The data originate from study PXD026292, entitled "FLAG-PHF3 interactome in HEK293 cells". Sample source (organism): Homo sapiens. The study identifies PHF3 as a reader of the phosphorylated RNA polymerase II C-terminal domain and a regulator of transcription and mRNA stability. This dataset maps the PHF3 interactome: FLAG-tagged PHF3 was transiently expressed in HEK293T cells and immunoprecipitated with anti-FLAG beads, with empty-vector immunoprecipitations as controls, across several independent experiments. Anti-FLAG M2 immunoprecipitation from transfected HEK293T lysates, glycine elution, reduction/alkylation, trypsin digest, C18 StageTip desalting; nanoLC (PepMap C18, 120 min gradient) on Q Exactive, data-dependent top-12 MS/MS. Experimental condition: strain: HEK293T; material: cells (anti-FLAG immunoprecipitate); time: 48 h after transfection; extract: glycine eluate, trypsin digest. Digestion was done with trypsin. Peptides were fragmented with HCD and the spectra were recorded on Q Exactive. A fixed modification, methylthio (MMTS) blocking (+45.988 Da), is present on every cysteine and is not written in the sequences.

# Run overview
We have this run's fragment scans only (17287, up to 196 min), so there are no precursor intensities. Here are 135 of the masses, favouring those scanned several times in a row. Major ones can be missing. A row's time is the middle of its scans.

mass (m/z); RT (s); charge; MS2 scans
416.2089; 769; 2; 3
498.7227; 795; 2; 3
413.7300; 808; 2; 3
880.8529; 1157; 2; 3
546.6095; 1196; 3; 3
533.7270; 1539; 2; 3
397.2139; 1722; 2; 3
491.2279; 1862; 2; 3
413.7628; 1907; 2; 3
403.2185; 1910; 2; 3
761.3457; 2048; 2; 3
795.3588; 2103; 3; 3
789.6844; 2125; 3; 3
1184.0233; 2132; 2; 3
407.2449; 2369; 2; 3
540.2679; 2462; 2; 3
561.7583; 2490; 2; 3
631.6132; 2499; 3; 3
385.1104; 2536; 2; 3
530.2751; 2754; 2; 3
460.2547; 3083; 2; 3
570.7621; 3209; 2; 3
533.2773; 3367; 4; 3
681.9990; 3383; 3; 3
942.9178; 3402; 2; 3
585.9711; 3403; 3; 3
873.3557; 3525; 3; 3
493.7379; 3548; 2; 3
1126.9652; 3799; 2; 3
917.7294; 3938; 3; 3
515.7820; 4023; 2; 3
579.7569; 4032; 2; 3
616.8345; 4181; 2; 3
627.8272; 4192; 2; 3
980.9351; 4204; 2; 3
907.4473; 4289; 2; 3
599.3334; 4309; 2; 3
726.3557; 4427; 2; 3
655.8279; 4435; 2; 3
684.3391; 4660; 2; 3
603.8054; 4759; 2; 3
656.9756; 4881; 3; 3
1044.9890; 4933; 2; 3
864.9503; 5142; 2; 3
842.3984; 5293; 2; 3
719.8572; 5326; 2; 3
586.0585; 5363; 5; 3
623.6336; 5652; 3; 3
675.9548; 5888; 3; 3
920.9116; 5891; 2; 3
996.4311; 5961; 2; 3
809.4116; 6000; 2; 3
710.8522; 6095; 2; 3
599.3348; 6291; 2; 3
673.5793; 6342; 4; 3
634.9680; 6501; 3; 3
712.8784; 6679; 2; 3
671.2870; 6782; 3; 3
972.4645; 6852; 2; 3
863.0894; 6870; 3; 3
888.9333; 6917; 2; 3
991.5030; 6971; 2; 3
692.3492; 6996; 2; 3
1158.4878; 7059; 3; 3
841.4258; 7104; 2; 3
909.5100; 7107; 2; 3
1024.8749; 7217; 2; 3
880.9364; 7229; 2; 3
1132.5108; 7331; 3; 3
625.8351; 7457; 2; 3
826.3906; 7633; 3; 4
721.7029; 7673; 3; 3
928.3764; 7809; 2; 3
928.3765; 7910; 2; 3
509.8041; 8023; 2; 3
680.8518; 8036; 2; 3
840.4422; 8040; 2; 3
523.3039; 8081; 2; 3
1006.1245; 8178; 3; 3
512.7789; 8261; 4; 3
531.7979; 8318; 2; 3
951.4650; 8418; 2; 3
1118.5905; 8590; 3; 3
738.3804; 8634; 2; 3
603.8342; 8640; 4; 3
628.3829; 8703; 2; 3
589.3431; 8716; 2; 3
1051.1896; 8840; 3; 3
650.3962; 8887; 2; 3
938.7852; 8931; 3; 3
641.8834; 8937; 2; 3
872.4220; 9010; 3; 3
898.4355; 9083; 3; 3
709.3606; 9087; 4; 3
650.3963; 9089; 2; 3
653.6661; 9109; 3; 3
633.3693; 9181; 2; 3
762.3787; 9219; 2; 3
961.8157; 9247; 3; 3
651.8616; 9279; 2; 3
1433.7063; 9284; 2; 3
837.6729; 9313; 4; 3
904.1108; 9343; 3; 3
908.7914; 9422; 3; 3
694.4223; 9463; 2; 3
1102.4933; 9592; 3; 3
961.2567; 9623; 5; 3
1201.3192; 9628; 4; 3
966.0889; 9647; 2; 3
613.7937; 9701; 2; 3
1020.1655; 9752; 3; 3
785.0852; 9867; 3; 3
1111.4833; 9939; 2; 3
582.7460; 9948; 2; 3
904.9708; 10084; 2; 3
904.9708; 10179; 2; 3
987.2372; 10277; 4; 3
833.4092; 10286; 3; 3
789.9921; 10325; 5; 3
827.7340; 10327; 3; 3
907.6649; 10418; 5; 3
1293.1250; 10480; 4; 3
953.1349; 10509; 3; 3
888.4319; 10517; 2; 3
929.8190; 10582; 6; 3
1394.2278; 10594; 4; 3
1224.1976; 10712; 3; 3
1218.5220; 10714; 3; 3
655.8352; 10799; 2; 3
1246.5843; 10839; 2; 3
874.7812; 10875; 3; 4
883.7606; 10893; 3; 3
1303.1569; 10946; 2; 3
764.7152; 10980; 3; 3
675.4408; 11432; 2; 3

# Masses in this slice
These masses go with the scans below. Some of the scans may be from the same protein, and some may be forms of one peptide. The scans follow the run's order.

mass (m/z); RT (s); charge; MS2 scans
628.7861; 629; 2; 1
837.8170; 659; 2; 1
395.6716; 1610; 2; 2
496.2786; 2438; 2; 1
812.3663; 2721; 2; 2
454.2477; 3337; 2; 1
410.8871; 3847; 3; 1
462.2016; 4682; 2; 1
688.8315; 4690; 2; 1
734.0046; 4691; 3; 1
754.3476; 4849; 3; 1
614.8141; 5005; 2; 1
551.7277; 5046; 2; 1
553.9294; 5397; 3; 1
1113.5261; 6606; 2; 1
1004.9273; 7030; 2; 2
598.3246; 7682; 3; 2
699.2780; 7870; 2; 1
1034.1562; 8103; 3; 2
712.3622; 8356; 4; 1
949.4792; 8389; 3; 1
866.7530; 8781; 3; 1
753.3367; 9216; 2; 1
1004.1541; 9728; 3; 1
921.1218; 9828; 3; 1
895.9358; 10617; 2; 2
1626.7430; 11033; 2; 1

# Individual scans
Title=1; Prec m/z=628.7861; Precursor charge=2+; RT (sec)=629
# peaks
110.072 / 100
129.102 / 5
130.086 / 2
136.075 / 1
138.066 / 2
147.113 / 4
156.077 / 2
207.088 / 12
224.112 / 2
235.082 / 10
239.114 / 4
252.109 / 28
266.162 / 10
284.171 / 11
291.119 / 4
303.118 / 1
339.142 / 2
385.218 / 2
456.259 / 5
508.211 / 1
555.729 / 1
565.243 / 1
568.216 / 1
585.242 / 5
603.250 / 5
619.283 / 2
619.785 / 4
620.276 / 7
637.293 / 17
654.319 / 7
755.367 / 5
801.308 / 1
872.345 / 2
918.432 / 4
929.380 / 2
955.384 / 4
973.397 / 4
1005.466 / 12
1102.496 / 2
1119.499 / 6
Peak identities: none
Matches: no peptide assigned

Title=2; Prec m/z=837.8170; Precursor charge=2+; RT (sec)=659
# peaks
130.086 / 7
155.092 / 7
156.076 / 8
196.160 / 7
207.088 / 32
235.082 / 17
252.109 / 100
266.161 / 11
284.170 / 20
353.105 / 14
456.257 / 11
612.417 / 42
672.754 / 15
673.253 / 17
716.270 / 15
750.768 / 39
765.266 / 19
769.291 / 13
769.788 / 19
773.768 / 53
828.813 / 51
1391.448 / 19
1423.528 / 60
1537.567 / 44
Peak identities: none
Matches: no confident match

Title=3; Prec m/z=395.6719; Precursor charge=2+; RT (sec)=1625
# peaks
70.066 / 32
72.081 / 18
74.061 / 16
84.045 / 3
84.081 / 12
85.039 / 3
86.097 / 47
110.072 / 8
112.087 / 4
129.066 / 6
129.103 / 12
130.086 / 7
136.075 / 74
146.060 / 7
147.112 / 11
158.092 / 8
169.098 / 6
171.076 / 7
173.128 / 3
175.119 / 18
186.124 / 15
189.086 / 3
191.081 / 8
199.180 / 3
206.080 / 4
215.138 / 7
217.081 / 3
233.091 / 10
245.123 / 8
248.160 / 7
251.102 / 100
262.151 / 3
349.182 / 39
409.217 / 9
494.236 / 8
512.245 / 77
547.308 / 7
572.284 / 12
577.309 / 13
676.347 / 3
Peak identities: none
Matches: no reliable match

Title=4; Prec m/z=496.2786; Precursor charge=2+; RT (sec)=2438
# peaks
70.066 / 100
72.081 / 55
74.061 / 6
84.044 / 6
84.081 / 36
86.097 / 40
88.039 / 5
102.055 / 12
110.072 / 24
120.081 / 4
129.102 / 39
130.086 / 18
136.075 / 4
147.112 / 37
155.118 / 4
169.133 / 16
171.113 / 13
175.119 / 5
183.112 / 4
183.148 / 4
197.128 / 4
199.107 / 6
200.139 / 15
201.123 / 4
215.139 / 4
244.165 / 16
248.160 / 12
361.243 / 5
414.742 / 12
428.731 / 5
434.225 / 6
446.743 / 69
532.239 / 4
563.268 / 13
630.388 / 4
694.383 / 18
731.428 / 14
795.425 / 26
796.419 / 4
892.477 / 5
Peak identities: y1 +K = 147.112, y2 +T = 248.160, y3 +L = 361.243, y6 +SM[+15.9949]V = 694.383, y7 +T = 795.425, y8 +P = 892.477, y8²⁺ = 446.743, b2 +VP = 197.128, b5 +TSM[+15.9949] = 532.239, y1-H2O = 129.102, y1-NH3 = 130.086, y7-CH4SO = 731.428, y8-CH4SO²⁺ = 414.742, a2 = 169.133, internal PT-CO = 171.113, internal PT = 199.107, internal LT = 215.139, immonium P = 70.066, immonium V = 72.081, immonium T = 74.061, immonium K-NH3 = 84.081, immonium L/I = 86.097
Matches: {"VPTSM[+15.9949]VLTK": "almost certain"}
Source protein: Mitochondrial antiviral-signaling protein (MAVS, Q7Z434)

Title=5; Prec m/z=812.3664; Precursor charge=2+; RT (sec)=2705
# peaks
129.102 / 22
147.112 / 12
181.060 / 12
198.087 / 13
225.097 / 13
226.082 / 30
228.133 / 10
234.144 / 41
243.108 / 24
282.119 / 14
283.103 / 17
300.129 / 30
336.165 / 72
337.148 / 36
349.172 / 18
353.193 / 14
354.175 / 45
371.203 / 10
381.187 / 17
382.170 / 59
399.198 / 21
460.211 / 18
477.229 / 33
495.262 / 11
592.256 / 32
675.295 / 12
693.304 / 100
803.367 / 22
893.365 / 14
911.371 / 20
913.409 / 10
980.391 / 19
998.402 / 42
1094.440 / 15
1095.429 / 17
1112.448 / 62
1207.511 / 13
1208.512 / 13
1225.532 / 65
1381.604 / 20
Peak identities: none
Matches: unknown

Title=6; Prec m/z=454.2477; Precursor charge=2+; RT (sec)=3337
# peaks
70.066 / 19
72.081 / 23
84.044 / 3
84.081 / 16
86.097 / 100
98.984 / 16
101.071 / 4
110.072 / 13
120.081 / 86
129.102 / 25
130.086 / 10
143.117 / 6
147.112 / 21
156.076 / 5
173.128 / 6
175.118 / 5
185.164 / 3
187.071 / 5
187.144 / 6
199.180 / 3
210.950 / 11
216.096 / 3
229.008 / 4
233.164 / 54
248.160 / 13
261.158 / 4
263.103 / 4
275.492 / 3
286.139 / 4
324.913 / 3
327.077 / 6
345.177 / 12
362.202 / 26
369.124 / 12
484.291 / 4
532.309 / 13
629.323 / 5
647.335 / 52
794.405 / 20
Peak identities: y1 +K = 147.112, y2 +T = 248.160, y3 +N = 362.202, y5 +AV = 532.309, y6 +D = 647.335, y7 +F = 794.405, b2 +LF = 261.158, y1-H2O = 129.102, y1-NH3 = 130.086, y3-NH3 = 345.177, y6-H2O = 629.323, a2 = 233.164, internal DA = 187.071, internal NT = 216.096, internal FD = 263.103, internal DAV = 286.139, immonium V = 72.081, immonium K-NH3 = 84.081, immonium L/I = 86.097, immonium F = 120.081
Matches: {"LFDAVNTK": "almost certain"}
Source protein: RNA-binding protein 26 (RBM26, Q5T8P6)

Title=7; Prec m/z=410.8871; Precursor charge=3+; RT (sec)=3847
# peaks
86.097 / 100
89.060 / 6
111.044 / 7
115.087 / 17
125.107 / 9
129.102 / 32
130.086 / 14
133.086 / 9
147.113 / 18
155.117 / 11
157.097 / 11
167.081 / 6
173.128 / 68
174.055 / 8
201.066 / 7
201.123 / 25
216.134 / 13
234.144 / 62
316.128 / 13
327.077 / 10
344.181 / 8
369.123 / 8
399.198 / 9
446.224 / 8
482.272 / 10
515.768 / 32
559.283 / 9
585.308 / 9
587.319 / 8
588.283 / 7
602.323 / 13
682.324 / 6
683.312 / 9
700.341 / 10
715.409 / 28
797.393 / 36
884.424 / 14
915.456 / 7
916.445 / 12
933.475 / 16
Peak identities: y1 +K = 147.113, y2 +S = 234.144, y4 +PD = 446.224, y5 +R = 602.323, y6 +I = 715.409, y7 +W[+31.9898] = 933.475, y8²⁺ +P = 515.768, y8³⁺ = 344.181, y9²⁺ +S = 559.283, b2 +LS = 201.123, y1-H2O = 129.102, y1-NH3 = 130.086, y2-H2O = 216.134, y7-NH3 = 916.445, a2 = 173.128, internal PW[+31.9898] = 316.128, internal IRPD = 482.272, internal PW[+31.9898]IRPD = 797.393, immonium L/I = 86.097
Matches: {"LSPW[+31.9898]IRPDSK": "highly likely"}
Source protein: Protein arginine N-methyltransferase 5 (PRMT5, O14744)

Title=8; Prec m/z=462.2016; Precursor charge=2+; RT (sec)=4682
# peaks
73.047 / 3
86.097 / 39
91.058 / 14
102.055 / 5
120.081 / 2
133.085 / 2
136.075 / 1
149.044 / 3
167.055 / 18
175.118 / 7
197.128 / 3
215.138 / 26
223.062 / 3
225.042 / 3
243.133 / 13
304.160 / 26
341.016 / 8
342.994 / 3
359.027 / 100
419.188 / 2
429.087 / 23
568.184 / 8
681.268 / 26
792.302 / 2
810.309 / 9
Peak identities: y1 +R = 175.118, y2 +E = 304.160, y3 +D = 419.188, y4 +C = 568.184, y5 +L = 681.268, y6 +E = 810.309, b2 +LE = 243.133, y6-H2O = 792.302, a2 = 215.138, immonium L/I = 86.097, immonium E = 102.055
Matches: {"LELCDER": "almost certain"}
Source protein: Cytochrome b-c1 complex subunit 6, mitochondrial (UQCRH, P07919)

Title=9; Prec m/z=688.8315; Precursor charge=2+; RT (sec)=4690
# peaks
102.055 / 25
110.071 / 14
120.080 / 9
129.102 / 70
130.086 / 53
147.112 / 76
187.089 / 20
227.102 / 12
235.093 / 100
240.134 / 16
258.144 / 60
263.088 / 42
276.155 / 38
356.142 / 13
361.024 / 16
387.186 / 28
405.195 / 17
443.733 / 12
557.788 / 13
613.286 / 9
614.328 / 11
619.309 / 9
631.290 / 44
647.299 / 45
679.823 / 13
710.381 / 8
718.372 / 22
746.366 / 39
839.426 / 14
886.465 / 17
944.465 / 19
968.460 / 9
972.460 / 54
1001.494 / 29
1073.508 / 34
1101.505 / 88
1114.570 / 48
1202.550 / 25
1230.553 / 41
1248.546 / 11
Peak identities: y1 +K = 147.112, y2 +E = 276.155, y3 +E = 405.195, y5 +PE = 631.290, y7 +RV = 886.465, y7²⁺ = 443.733, y8 +D = 1001.494, y9 +L = 1114.570, y9²⁺ = 557.788, y10²⁺ +L = 614.328, b2 +CL = 263.088, b5 +LDR = 647.299, b6 +V = 746.366, b8 +PE = 972.460, b9 +E = 1101.505, b10 +E = 1230.553, y1-H2O = 129.102, y1-NH3 = 130.086, y2-H2O = 258.144, y3-H2O = 387.186, y5-H2O = 613.286, a2 = 235.093, a6 = 718.372, a8 = 944.465, a9 = 1073.508, a10 = 1202.550, prec-H2O²⁺ = 679.823, internal PE = 227.102, internal PEE = 356.142, immonium E = 102.055
Matches: {"CLLDRVPEEEK": "almost certain"}
Source protein: Protein arginine N-methyltransferase 5 (PRMT5, O14744)

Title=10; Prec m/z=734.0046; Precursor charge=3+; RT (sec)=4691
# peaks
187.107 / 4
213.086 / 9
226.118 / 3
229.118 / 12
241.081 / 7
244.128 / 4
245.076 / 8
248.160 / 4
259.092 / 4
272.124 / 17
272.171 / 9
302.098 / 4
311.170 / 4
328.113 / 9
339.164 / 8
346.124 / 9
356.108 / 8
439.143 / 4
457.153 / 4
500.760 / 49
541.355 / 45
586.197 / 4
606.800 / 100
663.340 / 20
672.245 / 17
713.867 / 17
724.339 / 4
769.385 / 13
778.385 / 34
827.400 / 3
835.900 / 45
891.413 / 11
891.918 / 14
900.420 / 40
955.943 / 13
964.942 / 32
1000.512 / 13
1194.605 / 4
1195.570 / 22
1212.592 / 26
Peak identities: y2 +PR = 272.171, y4 +IR = 541.355, y8 = 1000.512, y8²⁺ = 500.760, y10 +PD = 1212.592, y10²⁺ = 606.800, y11²⁺ +I = 663.340, y12²⁺ +T = 713.867, y13²⁺ +E = 778.385, y14²⁺ +D = 835.900, y15²⁺ +E = 900.420, y16²⁺ +E = 964.942, b3 +GDV = 272.124, y10-NH3 = 1195.570, y13-H2O²⁺ = 769.385, y15-H2O²⁺ = 891.413, y16-H2O²⁺ = 955.943, a3 = 244.128, internal PD = 213.086, internal VE = 229.118, internal EE-H2O = 241.081, internal ED = 245.076, internal EE = 259.092, internal DET-H2O = 328.113, internal DET = 346.124, internal PDSEQD = 672.245, y15-H2O²⁺ M+1 = 891.918
Matches: {"GDVEEDETIPDSEQDIRPR": "almost certain"}
Source protein: Transportin-1 (TNPO1, Q92973)

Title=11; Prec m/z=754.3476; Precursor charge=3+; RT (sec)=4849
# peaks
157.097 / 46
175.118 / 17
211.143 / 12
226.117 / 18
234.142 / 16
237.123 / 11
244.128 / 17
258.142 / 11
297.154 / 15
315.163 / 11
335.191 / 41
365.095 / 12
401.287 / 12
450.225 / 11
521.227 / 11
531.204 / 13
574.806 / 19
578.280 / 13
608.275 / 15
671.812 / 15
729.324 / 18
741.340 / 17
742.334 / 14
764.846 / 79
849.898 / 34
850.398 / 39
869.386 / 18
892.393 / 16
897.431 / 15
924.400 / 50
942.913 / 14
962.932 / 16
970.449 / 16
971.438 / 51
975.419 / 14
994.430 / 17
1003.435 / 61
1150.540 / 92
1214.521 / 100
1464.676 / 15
Peak identities: y2 +SK = 234.142, y3 +T = 335.191, y4 +D = 450.225, y5 +Q = 578.280, y6 +Y = 741.340, y7 +Q = 869.386, y8 +T = 970.449, y10 +PM[+15.9949] = 1214.521, y11²⁺ +K = 671.812, y12²⁺ +D = 729.324, y13²⁺ +A = 764.846, y15²⁺ +GI = 849.898, y16²⁺ +C = 924.400, y18²⁺ +GT = 1003.435, b2 +VG = 157.097, y16-CH4SO²⁺ = 892.393, y18-CH4SO²⁺ = 971.438, y18-H2O²⁺ = 994.430, internal DK = 244.128, internal VGT = 258.142, internal ADK = 315.163, internal GTCG = 365.095, y15²⁺ M+1 = 850.398
Matches: {"VGVGTCGIADKPM[+15.9949]TQYQDTSK": "almost certain"}
Source protein: Survival of motor neuron-related-splicing factor 30 (SMNDC1, O75940)

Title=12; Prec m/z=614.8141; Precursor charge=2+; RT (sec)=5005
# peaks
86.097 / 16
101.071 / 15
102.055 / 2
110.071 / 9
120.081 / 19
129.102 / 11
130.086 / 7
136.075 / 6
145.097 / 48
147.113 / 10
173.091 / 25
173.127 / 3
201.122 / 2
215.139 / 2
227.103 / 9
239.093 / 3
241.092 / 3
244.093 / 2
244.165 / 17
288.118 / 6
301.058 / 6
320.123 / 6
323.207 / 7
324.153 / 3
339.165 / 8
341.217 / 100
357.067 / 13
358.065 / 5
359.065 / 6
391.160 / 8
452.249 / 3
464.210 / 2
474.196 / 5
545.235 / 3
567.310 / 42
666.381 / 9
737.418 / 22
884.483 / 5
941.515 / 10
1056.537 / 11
Peak identities: y1 +K = 147.113, y2 +P = 244.165, y3 +P = 341.217, y5 +PE = 567.310, y6 +V = 666.381, y7 +A = 737.418, y8 +F = 884.483, y9 +G = 941.515, y10 +D = 1056.537, b2 +TA = 173.091, b3 +D = 288.118, y1-H2O = 129.102, y1-NH3 = 130.086, y3-H2O = 323.207, y4-H2O = 452.249, b5-H2O = 474.196, b6-H2O = 545.235, a2 = 145.097, internal PE = 227.103, internal ADG = 244.093, internal DGF = 320.123, internal PEP = 324.153, internal ADGF = 391.160, immonium E = 102.055, immonium F = 120.081
Matches: {"TADGFAVPEPPK": "almost certain"}
Source protein: ATP-dependent RNA helicase DDX42 (DDX42, Q86XP3)

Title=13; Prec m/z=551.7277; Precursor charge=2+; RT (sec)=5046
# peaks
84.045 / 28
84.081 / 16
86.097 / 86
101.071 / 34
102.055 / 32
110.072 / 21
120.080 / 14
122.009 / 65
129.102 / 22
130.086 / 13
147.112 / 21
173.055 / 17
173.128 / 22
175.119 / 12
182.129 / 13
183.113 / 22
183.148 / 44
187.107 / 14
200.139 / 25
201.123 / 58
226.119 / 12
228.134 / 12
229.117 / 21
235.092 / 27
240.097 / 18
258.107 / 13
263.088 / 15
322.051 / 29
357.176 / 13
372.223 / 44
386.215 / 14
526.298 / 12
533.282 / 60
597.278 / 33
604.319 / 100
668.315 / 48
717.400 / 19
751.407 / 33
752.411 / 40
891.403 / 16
Peak identities: y1 +R = 175.119, y4 +FQM[+15.9949] = 597.278, y5 +A = 668.315, b2 +GD = 173.055, b3 +C = 322.051, y3-CH4SO = 386.215, y4-CH4SO = 533.282, y5-CH4SO = 604.319, y6-CH4SO = 717.400, immonium Q-NH3 = 84.045, immonium L/I = 86.097, immonium Q = 101.071, immonium F = 120.080
Matches: {"GDCLAFQM[+15.9949]R": "almost certain"}
Source protein: ADP-ribosylation factor-like protein 6-interacting protein 4 (ARL6IP4, Q66PJ3)

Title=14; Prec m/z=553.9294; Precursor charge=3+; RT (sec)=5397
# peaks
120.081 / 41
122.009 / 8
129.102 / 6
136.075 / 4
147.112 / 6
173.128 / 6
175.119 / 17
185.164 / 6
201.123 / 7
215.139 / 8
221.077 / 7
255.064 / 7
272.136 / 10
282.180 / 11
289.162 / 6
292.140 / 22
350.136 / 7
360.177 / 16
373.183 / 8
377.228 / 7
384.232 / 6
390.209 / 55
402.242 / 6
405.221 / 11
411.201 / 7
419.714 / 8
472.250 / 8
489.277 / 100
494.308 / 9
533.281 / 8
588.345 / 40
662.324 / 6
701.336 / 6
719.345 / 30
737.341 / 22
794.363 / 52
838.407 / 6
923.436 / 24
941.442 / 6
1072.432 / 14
Peak identities: y1 +R = 175.119, y2 +N = 289.162, y3 +T = 390.209, y4 +V = 489.277, y5 +V = 588.345, y6 +C = 737.341, y7 +G = 794.363, b3 +PGH = 292.140, b4 +L = 405.221, b5 +Q = 533.281, b6 +E = 662.324, b7 +G = 719.345, b7²⁺ = 360.177, b9 +FG = 923.436, b10 +C = 1072.432, y2-NH3 = 272.136, y3-NH3 = 373.183, y4-NH3 = 472.250, b7-H2O = 701.336, a4 = 377.228, internal VT-CO = 173.128, internal VT = 201.123, immonium F = 120.081
Matches: {"PGHLQEGFGCVVTNR": "almost certain"}
Source protein: SERPINE1 mRNA-binding protein 1 (SERBP1, Q8NC51)

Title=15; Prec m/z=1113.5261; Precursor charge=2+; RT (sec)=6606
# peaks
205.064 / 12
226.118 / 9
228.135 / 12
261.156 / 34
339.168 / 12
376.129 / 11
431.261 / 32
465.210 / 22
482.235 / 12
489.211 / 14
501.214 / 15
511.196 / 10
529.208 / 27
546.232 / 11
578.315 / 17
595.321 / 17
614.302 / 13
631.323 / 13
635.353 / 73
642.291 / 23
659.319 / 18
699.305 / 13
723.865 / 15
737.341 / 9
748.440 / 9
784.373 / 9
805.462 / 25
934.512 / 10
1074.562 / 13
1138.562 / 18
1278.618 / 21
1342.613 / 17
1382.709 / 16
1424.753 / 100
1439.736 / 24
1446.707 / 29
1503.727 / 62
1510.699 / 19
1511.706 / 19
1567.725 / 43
Peak identities: y2 +NK = 261.156, y4 +GI = 431.261, y6 +GF = 635.353, y7 +I = 748.440, y8 +G = 805.462, y9 +E = 934.512, y13 = 1342.613, y15 +PA = 1510.699, y16 +G = 1567.725, y16²⁺ = 784.373, b3 +GIG = 228.135, b6 +M[+15.9949]GN = 546.232, b7 +I = 659.319, b6-CH4SO = 482.235, b6-NH3 = 529.208, b7-CH4SO = 595.321, b7-NH3 = 642.291, b8-NH3 = 699.305, a7 = 631.323, internal GM[+15.9949] = 205.064, internal GPA = 226.118, internal GM[+15.9949]GN = 376.129, y15 M+1 = 1511.706
Matches: {"GIGM[+15.9949]GNIGPAGM[+31.9898]GMEGIGFGINK": "about even", "GIGM[+15.9949]GNIGPAGMGM[+31.9898]EGIGFGINK": "about even"}
These differ only in where the modification sits.
Source protein: Heterogeneous nuclear ribonucleoprotein M (HNRNPM, P52272)

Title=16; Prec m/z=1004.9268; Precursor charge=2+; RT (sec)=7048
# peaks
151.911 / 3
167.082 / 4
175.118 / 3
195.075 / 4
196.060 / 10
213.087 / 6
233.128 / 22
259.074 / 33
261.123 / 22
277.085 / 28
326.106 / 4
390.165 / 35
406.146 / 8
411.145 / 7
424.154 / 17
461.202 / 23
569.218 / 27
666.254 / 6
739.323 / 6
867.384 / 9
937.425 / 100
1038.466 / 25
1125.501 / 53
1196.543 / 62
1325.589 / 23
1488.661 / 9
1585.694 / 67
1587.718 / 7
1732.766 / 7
Peak identities: y1 +R = 175.118, y3 +SC = 411.145, y5 +SA = 569.218, y7 +GI = 739.323, y9 +PT = 937.425, y10 +T = 1038.466, y11 +S = 1125.501, y12 +A = 1196.543, y13 +E = 1325.589, y14 +Y = 1488.661, y15 +P = 1585.694, y16 +F = 1732.766, b2 +EM[+15.9949] = 277.085, b3 +F = 424.154, b2-CH4SO = 213.087, b2-H2O = 259.074, b3-H2O = 406.146, b5-H2O = 666.254, internal PY-CO = 233.128, internal PY = 261.123, internal PYE = 390.165, internal PYEA = 461.202
Matches: {"EM[+15.9949]FPYEASTPTGISASCR": "almost certain"}
Source protein: Lamina-associated polypeptide 2, isoforms beta/gamma (TMPO, P42167)

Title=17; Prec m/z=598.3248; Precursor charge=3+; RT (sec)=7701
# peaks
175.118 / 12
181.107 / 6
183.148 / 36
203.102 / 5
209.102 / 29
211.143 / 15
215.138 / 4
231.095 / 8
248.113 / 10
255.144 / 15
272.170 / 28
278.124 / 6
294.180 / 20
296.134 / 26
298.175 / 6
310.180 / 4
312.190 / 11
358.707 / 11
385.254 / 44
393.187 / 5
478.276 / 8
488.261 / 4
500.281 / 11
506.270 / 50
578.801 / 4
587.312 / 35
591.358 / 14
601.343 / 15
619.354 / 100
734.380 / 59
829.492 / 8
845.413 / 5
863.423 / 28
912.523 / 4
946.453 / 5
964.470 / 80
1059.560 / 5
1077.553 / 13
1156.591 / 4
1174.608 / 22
Peak identities: y1 +R = 175.118, y2 +P = 272.170, y3 +I = 385.254, y4 +D = 500.281, y5 +S = 587.312, y6 +F = 734.380, y7 +E = 863.423, y8 +T = 964.470, y9 +I = 1077.553, y10 +P = 1174.608, b2 +HA = 209.102, b3 +S = 296.134, b4 +P = 393.187, b5 +I = 506.270, b6 +L = 619.354, b6²⁺ = 310.180, b7²⁺ +P = 358.707, b8 +I = 829.492, y2-NH3 = 255.144, y7-H2O = 845.413, y8-H2O = 946.453, y10-H2O = 1156.591, y10-H2O²⁺ = 578.801, b3-H2O = 278.124, b5-H2O = 488.261, b6-H2O = 601.343, b9-H2O = 912.523, a2 = 181.107, a5 = 478.276, a6 = 591.358, internal PI-CO = 183.148, internal TE-CO = 203.102, internal PI = 211.143, internal IT = 215.138, internal TE = 231.095, internal PIT-H2O = 294.180, internal SPI = 298.175, internal PIT = 312.190
Matches: {"HASPILPITEFSDIPR": "almost certain"}
Source protein: Lamina-associated polypeptide 2, isoforms beta/gamma (TMPO, P42167)

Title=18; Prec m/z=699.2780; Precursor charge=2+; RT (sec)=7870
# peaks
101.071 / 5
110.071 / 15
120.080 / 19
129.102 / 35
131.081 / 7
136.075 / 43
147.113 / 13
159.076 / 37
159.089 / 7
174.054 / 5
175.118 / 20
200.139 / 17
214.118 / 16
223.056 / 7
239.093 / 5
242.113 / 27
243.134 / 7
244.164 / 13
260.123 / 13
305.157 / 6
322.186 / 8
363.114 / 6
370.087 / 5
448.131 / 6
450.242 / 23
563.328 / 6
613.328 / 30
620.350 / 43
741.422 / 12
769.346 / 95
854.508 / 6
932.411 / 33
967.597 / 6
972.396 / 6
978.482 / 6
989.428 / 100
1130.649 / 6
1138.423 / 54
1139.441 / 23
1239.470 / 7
Peak identities: y1 +R = 175.118, y2 +F = 322.186, y3 +Q = 450.242, y4 +L = 563.328, y5 +G = 620.350, y6 +C = 769.346, y7 +Y = 932.411, y8 +G = 989.428, y9 +C = 1138.423, y10 +T = 1239.470, b2 +TG = 159.076, b3 +T = 260.123, y2-NH3 = 305.157, y8-NH3 = 972.396, b3-H2O = 242.113, b5-H2O = 448.131, a2 = 131.081, internal CGY = 370.087, immonium Q = 101.071, immonium F = 120.080, immonium Y = 136.075
Matches: {"TGTCGYCGLQFR": "almost certain"}
Source protein: NADH dehydrogenase [ubiquinone] iron-sulfur protein 6, mitochondrial (NDUFS6, O75380)

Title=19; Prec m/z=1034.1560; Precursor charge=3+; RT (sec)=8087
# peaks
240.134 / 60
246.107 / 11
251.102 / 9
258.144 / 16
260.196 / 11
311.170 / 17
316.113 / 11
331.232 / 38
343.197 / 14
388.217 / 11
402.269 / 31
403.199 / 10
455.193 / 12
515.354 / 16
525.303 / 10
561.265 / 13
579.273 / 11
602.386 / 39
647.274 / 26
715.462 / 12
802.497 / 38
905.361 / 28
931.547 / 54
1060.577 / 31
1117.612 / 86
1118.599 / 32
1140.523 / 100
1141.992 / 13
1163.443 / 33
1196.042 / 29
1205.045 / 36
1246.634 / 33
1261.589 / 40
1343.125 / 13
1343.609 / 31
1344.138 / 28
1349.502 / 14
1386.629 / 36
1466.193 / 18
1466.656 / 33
Peak identities: y2 +IK = 260.196, y3 +A = 331.232, y4 +A = 402.269, y5 +L = 515.354, y6 +S = 602.386, y7 +I = 715.462, y8 +S = 802.497, y9 +E = 931.547, y10 +E = 1060.577, y11 +G = 1117.612, y12 +E = 1246.634, y20²⁺ = 1140.523, y21²⁺ +E = 1205.045, y22²⁺ +L = 1261.589, y23²⁺ +Y = 1343.125, y24²⁺ +S = 1386.629, b3 +GLS = 258.144, b6 +ASY = 579.273, y21-H2O²⁺ = 1196.042, b3-H2O = 240.134, b4-H2O = 311.170, b6-H2O = 561.265, internal SAS = 246.107, internal SY = 251.102, internal EEG = 316.113, internal SLAA = 343.197, internal PDRYD = 647.274
Matches: {"GLSASYLEPDRYDEEEEGEESISLAAIK": "almost certain"}
Source protein: RNA polymerase-associated protein LEO1 (LEO1, Q8WVC0)

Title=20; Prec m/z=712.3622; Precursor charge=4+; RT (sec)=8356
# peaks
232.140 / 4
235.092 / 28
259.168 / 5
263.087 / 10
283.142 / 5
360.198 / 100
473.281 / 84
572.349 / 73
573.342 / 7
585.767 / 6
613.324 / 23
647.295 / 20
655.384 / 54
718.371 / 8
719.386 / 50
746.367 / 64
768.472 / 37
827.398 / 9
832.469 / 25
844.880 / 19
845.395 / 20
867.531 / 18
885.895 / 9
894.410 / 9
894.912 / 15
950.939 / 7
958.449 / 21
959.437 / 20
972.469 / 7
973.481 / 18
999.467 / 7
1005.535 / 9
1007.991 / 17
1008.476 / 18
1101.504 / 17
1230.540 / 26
Compared with scan 9, this peptide measures about 1469.77 Da heavier. The peaks in common include scan 9's b2, b5, b6, b8, b9 and b10.
Peak identities: y2 +GR = 232.140, y4 +GA = 360.198, y5 +L = 473.281, y6 +V = 572.349, y7 +M[+15.9949] = 719.386, y8 +L = 832.469, b2 +CL = 263.087, b5 +LDR = 647.295, b6 +V = 746.367, b8 +PE = 972.469, b9 +E = 1101.504, b10 +E = 1230.540, b14²⁺ = 844.880, b15²⁺ +V = 894.410, b16²⁺ +Q = 958.449, y7-CH4SO = 655.384, y8-CH4SO = 768.472, b15-NH3²⁺ = 885.895, b17-NH3²⁺ = 999.467, a2 = 235.092, a6 = 718.371, b15²⁺ M+1 = 894.912
Matches: {"CLLDRVPEEEKDTNVQVLM[+15.9949]VLGAGR": "almost certain"}
Source protein: Protein arginine N-methyltransferase 5 (PRMT5, O14744)

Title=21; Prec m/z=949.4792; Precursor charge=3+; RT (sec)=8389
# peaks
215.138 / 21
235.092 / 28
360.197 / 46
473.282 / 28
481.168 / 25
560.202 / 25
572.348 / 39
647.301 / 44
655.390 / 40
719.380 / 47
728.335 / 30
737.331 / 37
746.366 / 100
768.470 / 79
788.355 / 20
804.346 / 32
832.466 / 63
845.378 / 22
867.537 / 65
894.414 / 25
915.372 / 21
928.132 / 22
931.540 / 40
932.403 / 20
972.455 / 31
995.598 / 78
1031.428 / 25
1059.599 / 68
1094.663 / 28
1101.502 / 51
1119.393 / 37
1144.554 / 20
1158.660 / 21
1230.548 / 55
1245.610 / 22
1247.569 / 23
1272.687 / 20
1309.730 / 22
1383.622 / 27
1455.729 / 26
The same neutral mass as scan 20, at another charge. The peaks in common include that scan's b9, b10, b15²⁺, y4, y5, y6, y7 and y8.
Peak identities: y4 = 360.197, y5 +L = 473.282, y6 +V = 572.348, y7 +M[+15.9949] = 719.380, y8 +L = 832.466, y9 +V = 931.540, y10 +Q = 1059.599, y11 +V = 1158.660, y12 +N = 1272.687, b5 = 647.301, b6 +V = 746.366, b8 +PE = 972.455, b9 +E = 1101.502, b10 +E = 1230.548, b12²⁺ +KD = 737.331, b15²⁺ +TNV = 894.414, y7-CH4SO = 655.390, y8-CH4SO = 768.470, y9-CH4SO = 867.537, y10-CH4SO = 995.598, y11-CH4SO = 1094.663, b12-H2O²⁺ = 728.335, a2 = 235.092
Matches: {"CLLDRVPEEEKDTNVQVLM[+15.9949]VLGAGR": "almost certain"}
Source protein: Protein arginine N-methyltransferase 5 (PRMT5, O14744)

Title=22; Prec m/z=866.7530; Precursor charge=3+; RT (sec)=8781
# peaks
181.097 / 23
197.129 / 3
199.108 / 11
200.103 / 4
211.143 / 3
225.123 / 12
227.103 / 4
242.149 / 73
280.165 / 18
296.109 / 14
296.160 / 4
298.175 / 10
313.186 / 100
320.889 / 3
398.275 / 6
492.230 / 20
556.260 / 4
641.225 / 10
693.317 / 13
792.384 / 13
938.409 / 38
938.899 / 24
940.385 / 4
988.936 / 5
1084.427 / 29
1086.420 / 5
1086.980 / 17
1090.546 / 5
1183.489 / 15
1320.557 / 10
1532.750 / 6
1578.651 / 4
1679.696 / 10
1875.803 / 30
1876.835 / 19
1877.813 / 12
Peak identities: y2 +CK = 296.109, y4 +PV = 492.230, y5 +C = 641.225, y8 +GLE = 940.385, y10 +GS = 1084.427, y11 +V = 1183.489, y12 +H = 1320.557, y14 +EE = 1578.651, y15 +T = 1679.696, y17 +PV = 1875.803, y17²⁺ = 938.409, y20²⁺ +PTV = 1086.980, b2 +IQ = 242.149, b3 +A = 313.186, b2-NH3 = 225.123, b3-NH3 = 296.160, internal PT-H2O = 181.097, internal VP = 197.129, internal PT = 199.108, internal QA = 200.103, internal LP = 211.143, internal PTV-H2O = 280.165, internal PTV = 298.175, internal PVTEE = 556.260, internal PVTEEH = 693.317
Matches: {"IQALPTVPVTEEHVGSGLECPVCK": "almost certain"}
Source protein: E3 ubiquitin-protein ligase RNF126 (RNF126, Q9BV68)

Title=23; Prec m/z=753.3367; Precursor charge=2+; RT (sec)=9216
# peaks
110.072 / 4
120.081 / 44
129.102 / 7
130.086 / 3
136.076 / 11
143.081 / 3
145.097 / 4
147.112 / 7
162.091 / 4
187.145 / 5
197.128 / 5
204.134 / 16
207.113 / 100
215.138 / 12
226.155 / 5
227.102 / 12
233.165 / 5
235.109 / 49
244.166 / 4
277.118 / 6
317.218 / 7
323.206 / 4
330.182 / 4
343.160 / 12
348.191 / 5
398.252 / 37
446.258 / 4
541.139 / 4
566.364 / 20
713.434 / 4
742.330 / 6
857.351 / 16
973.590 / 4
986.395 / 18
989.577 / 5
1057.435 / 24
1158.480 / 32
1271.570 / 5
Peak identities: y1 +K = 147.112, y2 +G = 204.134, y3 +L = 317.218, y4 +E = 446.258, y6 +CF = 742.330, y7 +D = 857.351, y8 +E = 986.395, y9 +A = 1057.435, y10 +T = 1158.480, y11 +L = 1271.570, b2 +SF = 235.109, b3 +L = 348.191, y1-H2O = 129.102, y1-NH3 = 130.086, b3-H2O = 330.182, a2 = 207.113, internal LT-CO = 187.145, internal LT-H2O = 197.128, internal LT = 215.138, internal FE = 277.118, internal EDCF = 541.139, immonium F = 120.081
Matches: {"SFLTAEDCFELGK": "almost certain"}
Source protein: Prolyl 4-hydroxylase subunit alpha-1 (P4HA1, P13674)

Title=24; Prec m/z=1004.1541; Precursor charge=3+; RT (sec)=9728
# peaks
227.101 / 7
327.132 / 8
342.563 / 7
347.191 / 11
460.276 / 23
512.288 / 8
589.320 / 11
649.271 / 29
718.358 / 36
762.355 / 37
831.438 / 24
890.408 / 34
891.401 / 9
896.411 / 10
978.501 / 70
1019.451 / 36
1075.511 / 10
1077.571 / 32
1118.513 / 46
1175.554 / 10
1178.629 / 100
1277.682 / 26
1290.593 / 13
Peak identities: y3 +AEK = 347.191, y4 +L = 460.276, y5 +E = 589.320, y6 +E = 718.358, y7 +I = 831.438, y8 +F = 978.501, y9 +V = 1077.571, y10 +T = 1178.629, y11 +V = 1277.682, b2 +YY = 327.132, b5 +NAH = 649.271, b6 +I = 762.355, b7 +Q = 890.408, b8 +E = 1019.451, b9 +V = 1118.513, b10 +G = 1175.554
Matches: {"YYNAHIQEVGNENNSVTVFIEELAEK": "almost certain"}
Source protein: UDP-N-acetylglucosamine transferase subunit ALG13 (ALG13, Q9NP73)

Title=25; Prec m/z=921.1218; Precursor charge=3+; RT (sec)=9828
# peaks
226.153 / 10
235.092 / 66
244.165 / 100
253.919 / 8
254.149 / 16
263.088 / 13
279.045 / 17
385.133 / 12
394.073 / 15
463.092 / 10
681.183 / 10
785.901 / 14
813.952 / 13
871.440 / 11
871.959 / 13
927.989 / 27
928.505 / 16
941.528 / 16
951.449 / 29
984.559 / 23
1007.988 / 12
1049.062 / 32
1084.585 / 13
Peak identities: y2 +PK = 244.165, y14²⁺ = 813.952, y16²⁺ +LD = 927.989, y17²⁺ +I = 984.559, y18²⁺ +E = 1049.062, y19²⁺ +A = 1084.585, b2 +IC = 263.088, y2-H2O = 226.153, a2 = 235.092, internal CE = 279.045, internal CED = 394.073
Matches: {"ICEDSAEILDSDVLDRPLNIM[+15.9949]IPK": "highly likely"}
Source protein: Transportin-1 (TNPO1, Q92973)

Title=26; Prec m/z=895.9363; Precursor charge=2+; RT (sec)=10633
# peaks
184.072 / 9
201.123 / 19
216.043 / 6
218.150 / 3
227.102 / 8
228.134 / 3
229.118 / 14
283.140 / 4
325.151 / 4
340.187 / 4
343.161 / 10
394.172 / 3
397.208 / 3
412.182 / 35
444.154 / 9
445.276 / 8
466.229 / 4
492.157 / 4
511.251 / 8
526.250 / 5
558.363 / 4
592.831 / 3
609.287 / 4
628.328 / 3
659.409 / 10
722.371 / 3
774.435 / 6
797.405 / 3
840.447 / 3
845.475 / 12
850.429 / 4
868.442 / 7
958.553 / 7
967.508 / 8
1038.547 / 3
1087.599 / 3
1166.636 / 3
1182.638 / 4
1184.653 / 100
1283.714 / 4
Peak identities: none
Matches: no confident match

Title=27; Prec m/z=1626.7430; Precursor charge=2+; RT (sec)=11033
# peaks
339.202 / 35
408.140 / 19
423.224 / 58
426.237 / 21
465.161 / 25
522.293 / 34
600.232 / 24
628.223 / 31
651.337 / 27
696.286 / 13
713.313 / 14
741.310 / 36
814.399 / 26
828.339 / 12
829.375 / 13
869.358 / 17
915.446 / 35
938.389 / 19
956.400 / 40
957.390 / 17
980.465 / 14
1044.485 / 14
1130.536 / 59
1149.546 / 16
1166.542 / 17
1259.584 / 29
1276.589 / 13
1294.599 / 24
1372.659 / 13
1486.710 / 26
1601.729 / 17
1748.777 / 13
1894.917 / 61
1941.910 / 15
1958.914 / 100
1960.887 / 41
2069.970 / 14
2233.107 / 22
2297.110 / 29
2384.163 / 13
Peak identities: y3 +FEK = 423.224, y4 +V = 522.293, y5 +E = 651.337, y6 +Y = 814.399, y7 +T = 915.446, y9 +SQ = 1130.536, y10 +E = 1259.584, y11 +L = 1372.659, y12 +N = 1486.710, y13 +D = 1601.729, y14 +M[+15.9949] = 1748.777, y16 +PL = 1958.914, y19 +PLQ = 2297.110, y20 +S = 2384.163, b4 = 465.161, b5 +Y = 628.223, b6 +L = 741.310, b7 +Q = 869.358, b8 +S = 956.400, b10 +PL = 1166.542, b11 +Q = 1294.599, y16-CH4SO = 1894.917, y16-NH3 = 1941.910, y17-NH3 = 2069.970, y19-CH4SO = 2233.107, b8-H2O = 938.389, b11-H2O = 1276.589, a5 = 600.232, a6 = 713.313, internal PLQ = 339.202, internal YED = 408.140, internal LQSP = 426.237
Matches: {"GYEDYLQSPLQPLM[+15.9949]DNLESQTYEVFEK": "almost certain"}
Source protein: Protein arginine N-methyltransferase 5 (PRMT5, O14744)

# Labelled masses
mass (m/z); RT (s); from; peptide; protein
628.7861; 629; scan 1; unknown; -
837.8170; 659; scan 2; unknown; -
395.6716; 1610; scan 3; unknown; -
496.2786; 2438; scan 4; VPTSM[+15.9949]VLTK; MAVS
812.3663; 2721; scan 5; unknown; -
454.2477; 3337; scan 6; LFDAVNTK; RBM26
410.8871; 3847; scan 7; LSPW[+31.9898]IRPDSK; PRMT5
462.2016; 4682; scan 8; LELCDER; UQCRH
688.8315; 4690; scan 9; CLLDRVPEEEK; PRMT5
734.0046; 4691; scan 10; GDVEEDETIPDSEQDIRPR; TNPO1
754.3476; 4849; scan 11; VGVGTCGIADKPM[+15.9949]TQYQDTSK; SMNDC1
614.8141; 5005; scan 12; TADGFAVPEPPK; DDX42
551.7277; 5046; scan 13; GDCLAFQM[+15.9949]R; ARL6IP4
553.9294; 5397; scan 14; PGHLQEGFGCVVTNR; SERBP1
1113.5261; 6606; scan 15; GIGM[+15.9949]GNIGPAGM[+31.9898]GMEGIGFGINK (site uncertain); HNRNPM
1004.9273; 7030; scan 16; EM[+15.9949]FPYEASTPTGISASCR; TMPO
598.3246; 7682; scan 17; HASPILPITEFSDIPR; TMPO
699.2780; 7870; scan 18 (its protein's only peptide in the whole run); TGTCGYCGLQFR; NDUFS6 (rests on one peptide)
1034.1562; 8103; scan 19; GLSASYLEPDRYDEEEEGEESISLAAIK; LEO1
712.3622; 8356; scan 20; CLLDRVPEEEKDTNVQVLM[+15.9949]VLGAGR; PRMT5
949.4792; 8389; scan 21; CLLDRVPEEEKDTNVQVLM[+15.9949]VLGAGR; PRMT5
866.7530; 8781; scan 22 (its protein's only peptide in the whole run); IQALPTVPVTEEHVGSGLECPVCK; RNF126 (rests on one peptide)
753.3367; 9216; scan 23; SFLTAEDCFELGK; P4HA1
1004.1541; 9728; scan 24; YYNAHIQEVGNENNSVTVFIEELAEK; ALG13
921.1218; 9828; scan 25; ICEDSAEILDSDVLDRPLNIM[+15.9949]IPK; TNPO1
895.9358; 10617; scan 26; unknown; -
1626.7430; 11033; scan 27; GYEDYLQSPLQPLM[+15.9949]DNLESQTYEVFEK; PRMT5

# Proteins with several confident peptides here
- Scans 7, 9, 20, 21 and 27: 4 peptides of Protein arginine N-methyltransferase 5 (PRMT5, O14744). These scans cover residues 86-95, 303-329 and 344-368 of its 637 residues.
- Scans 10 and 25: 2 peptides of Transportin-1 (TNPO1, Q92973). These scans cover residues 163-186 and 328-346 of its 898 residues.
- Scans 16 and 17: 2 peptides of Lamina-associated polypeptide 2, isoforms beta/gamma (TMPO, P42167). These scans cover residues 304-319 and 347-364 of its 454 residues.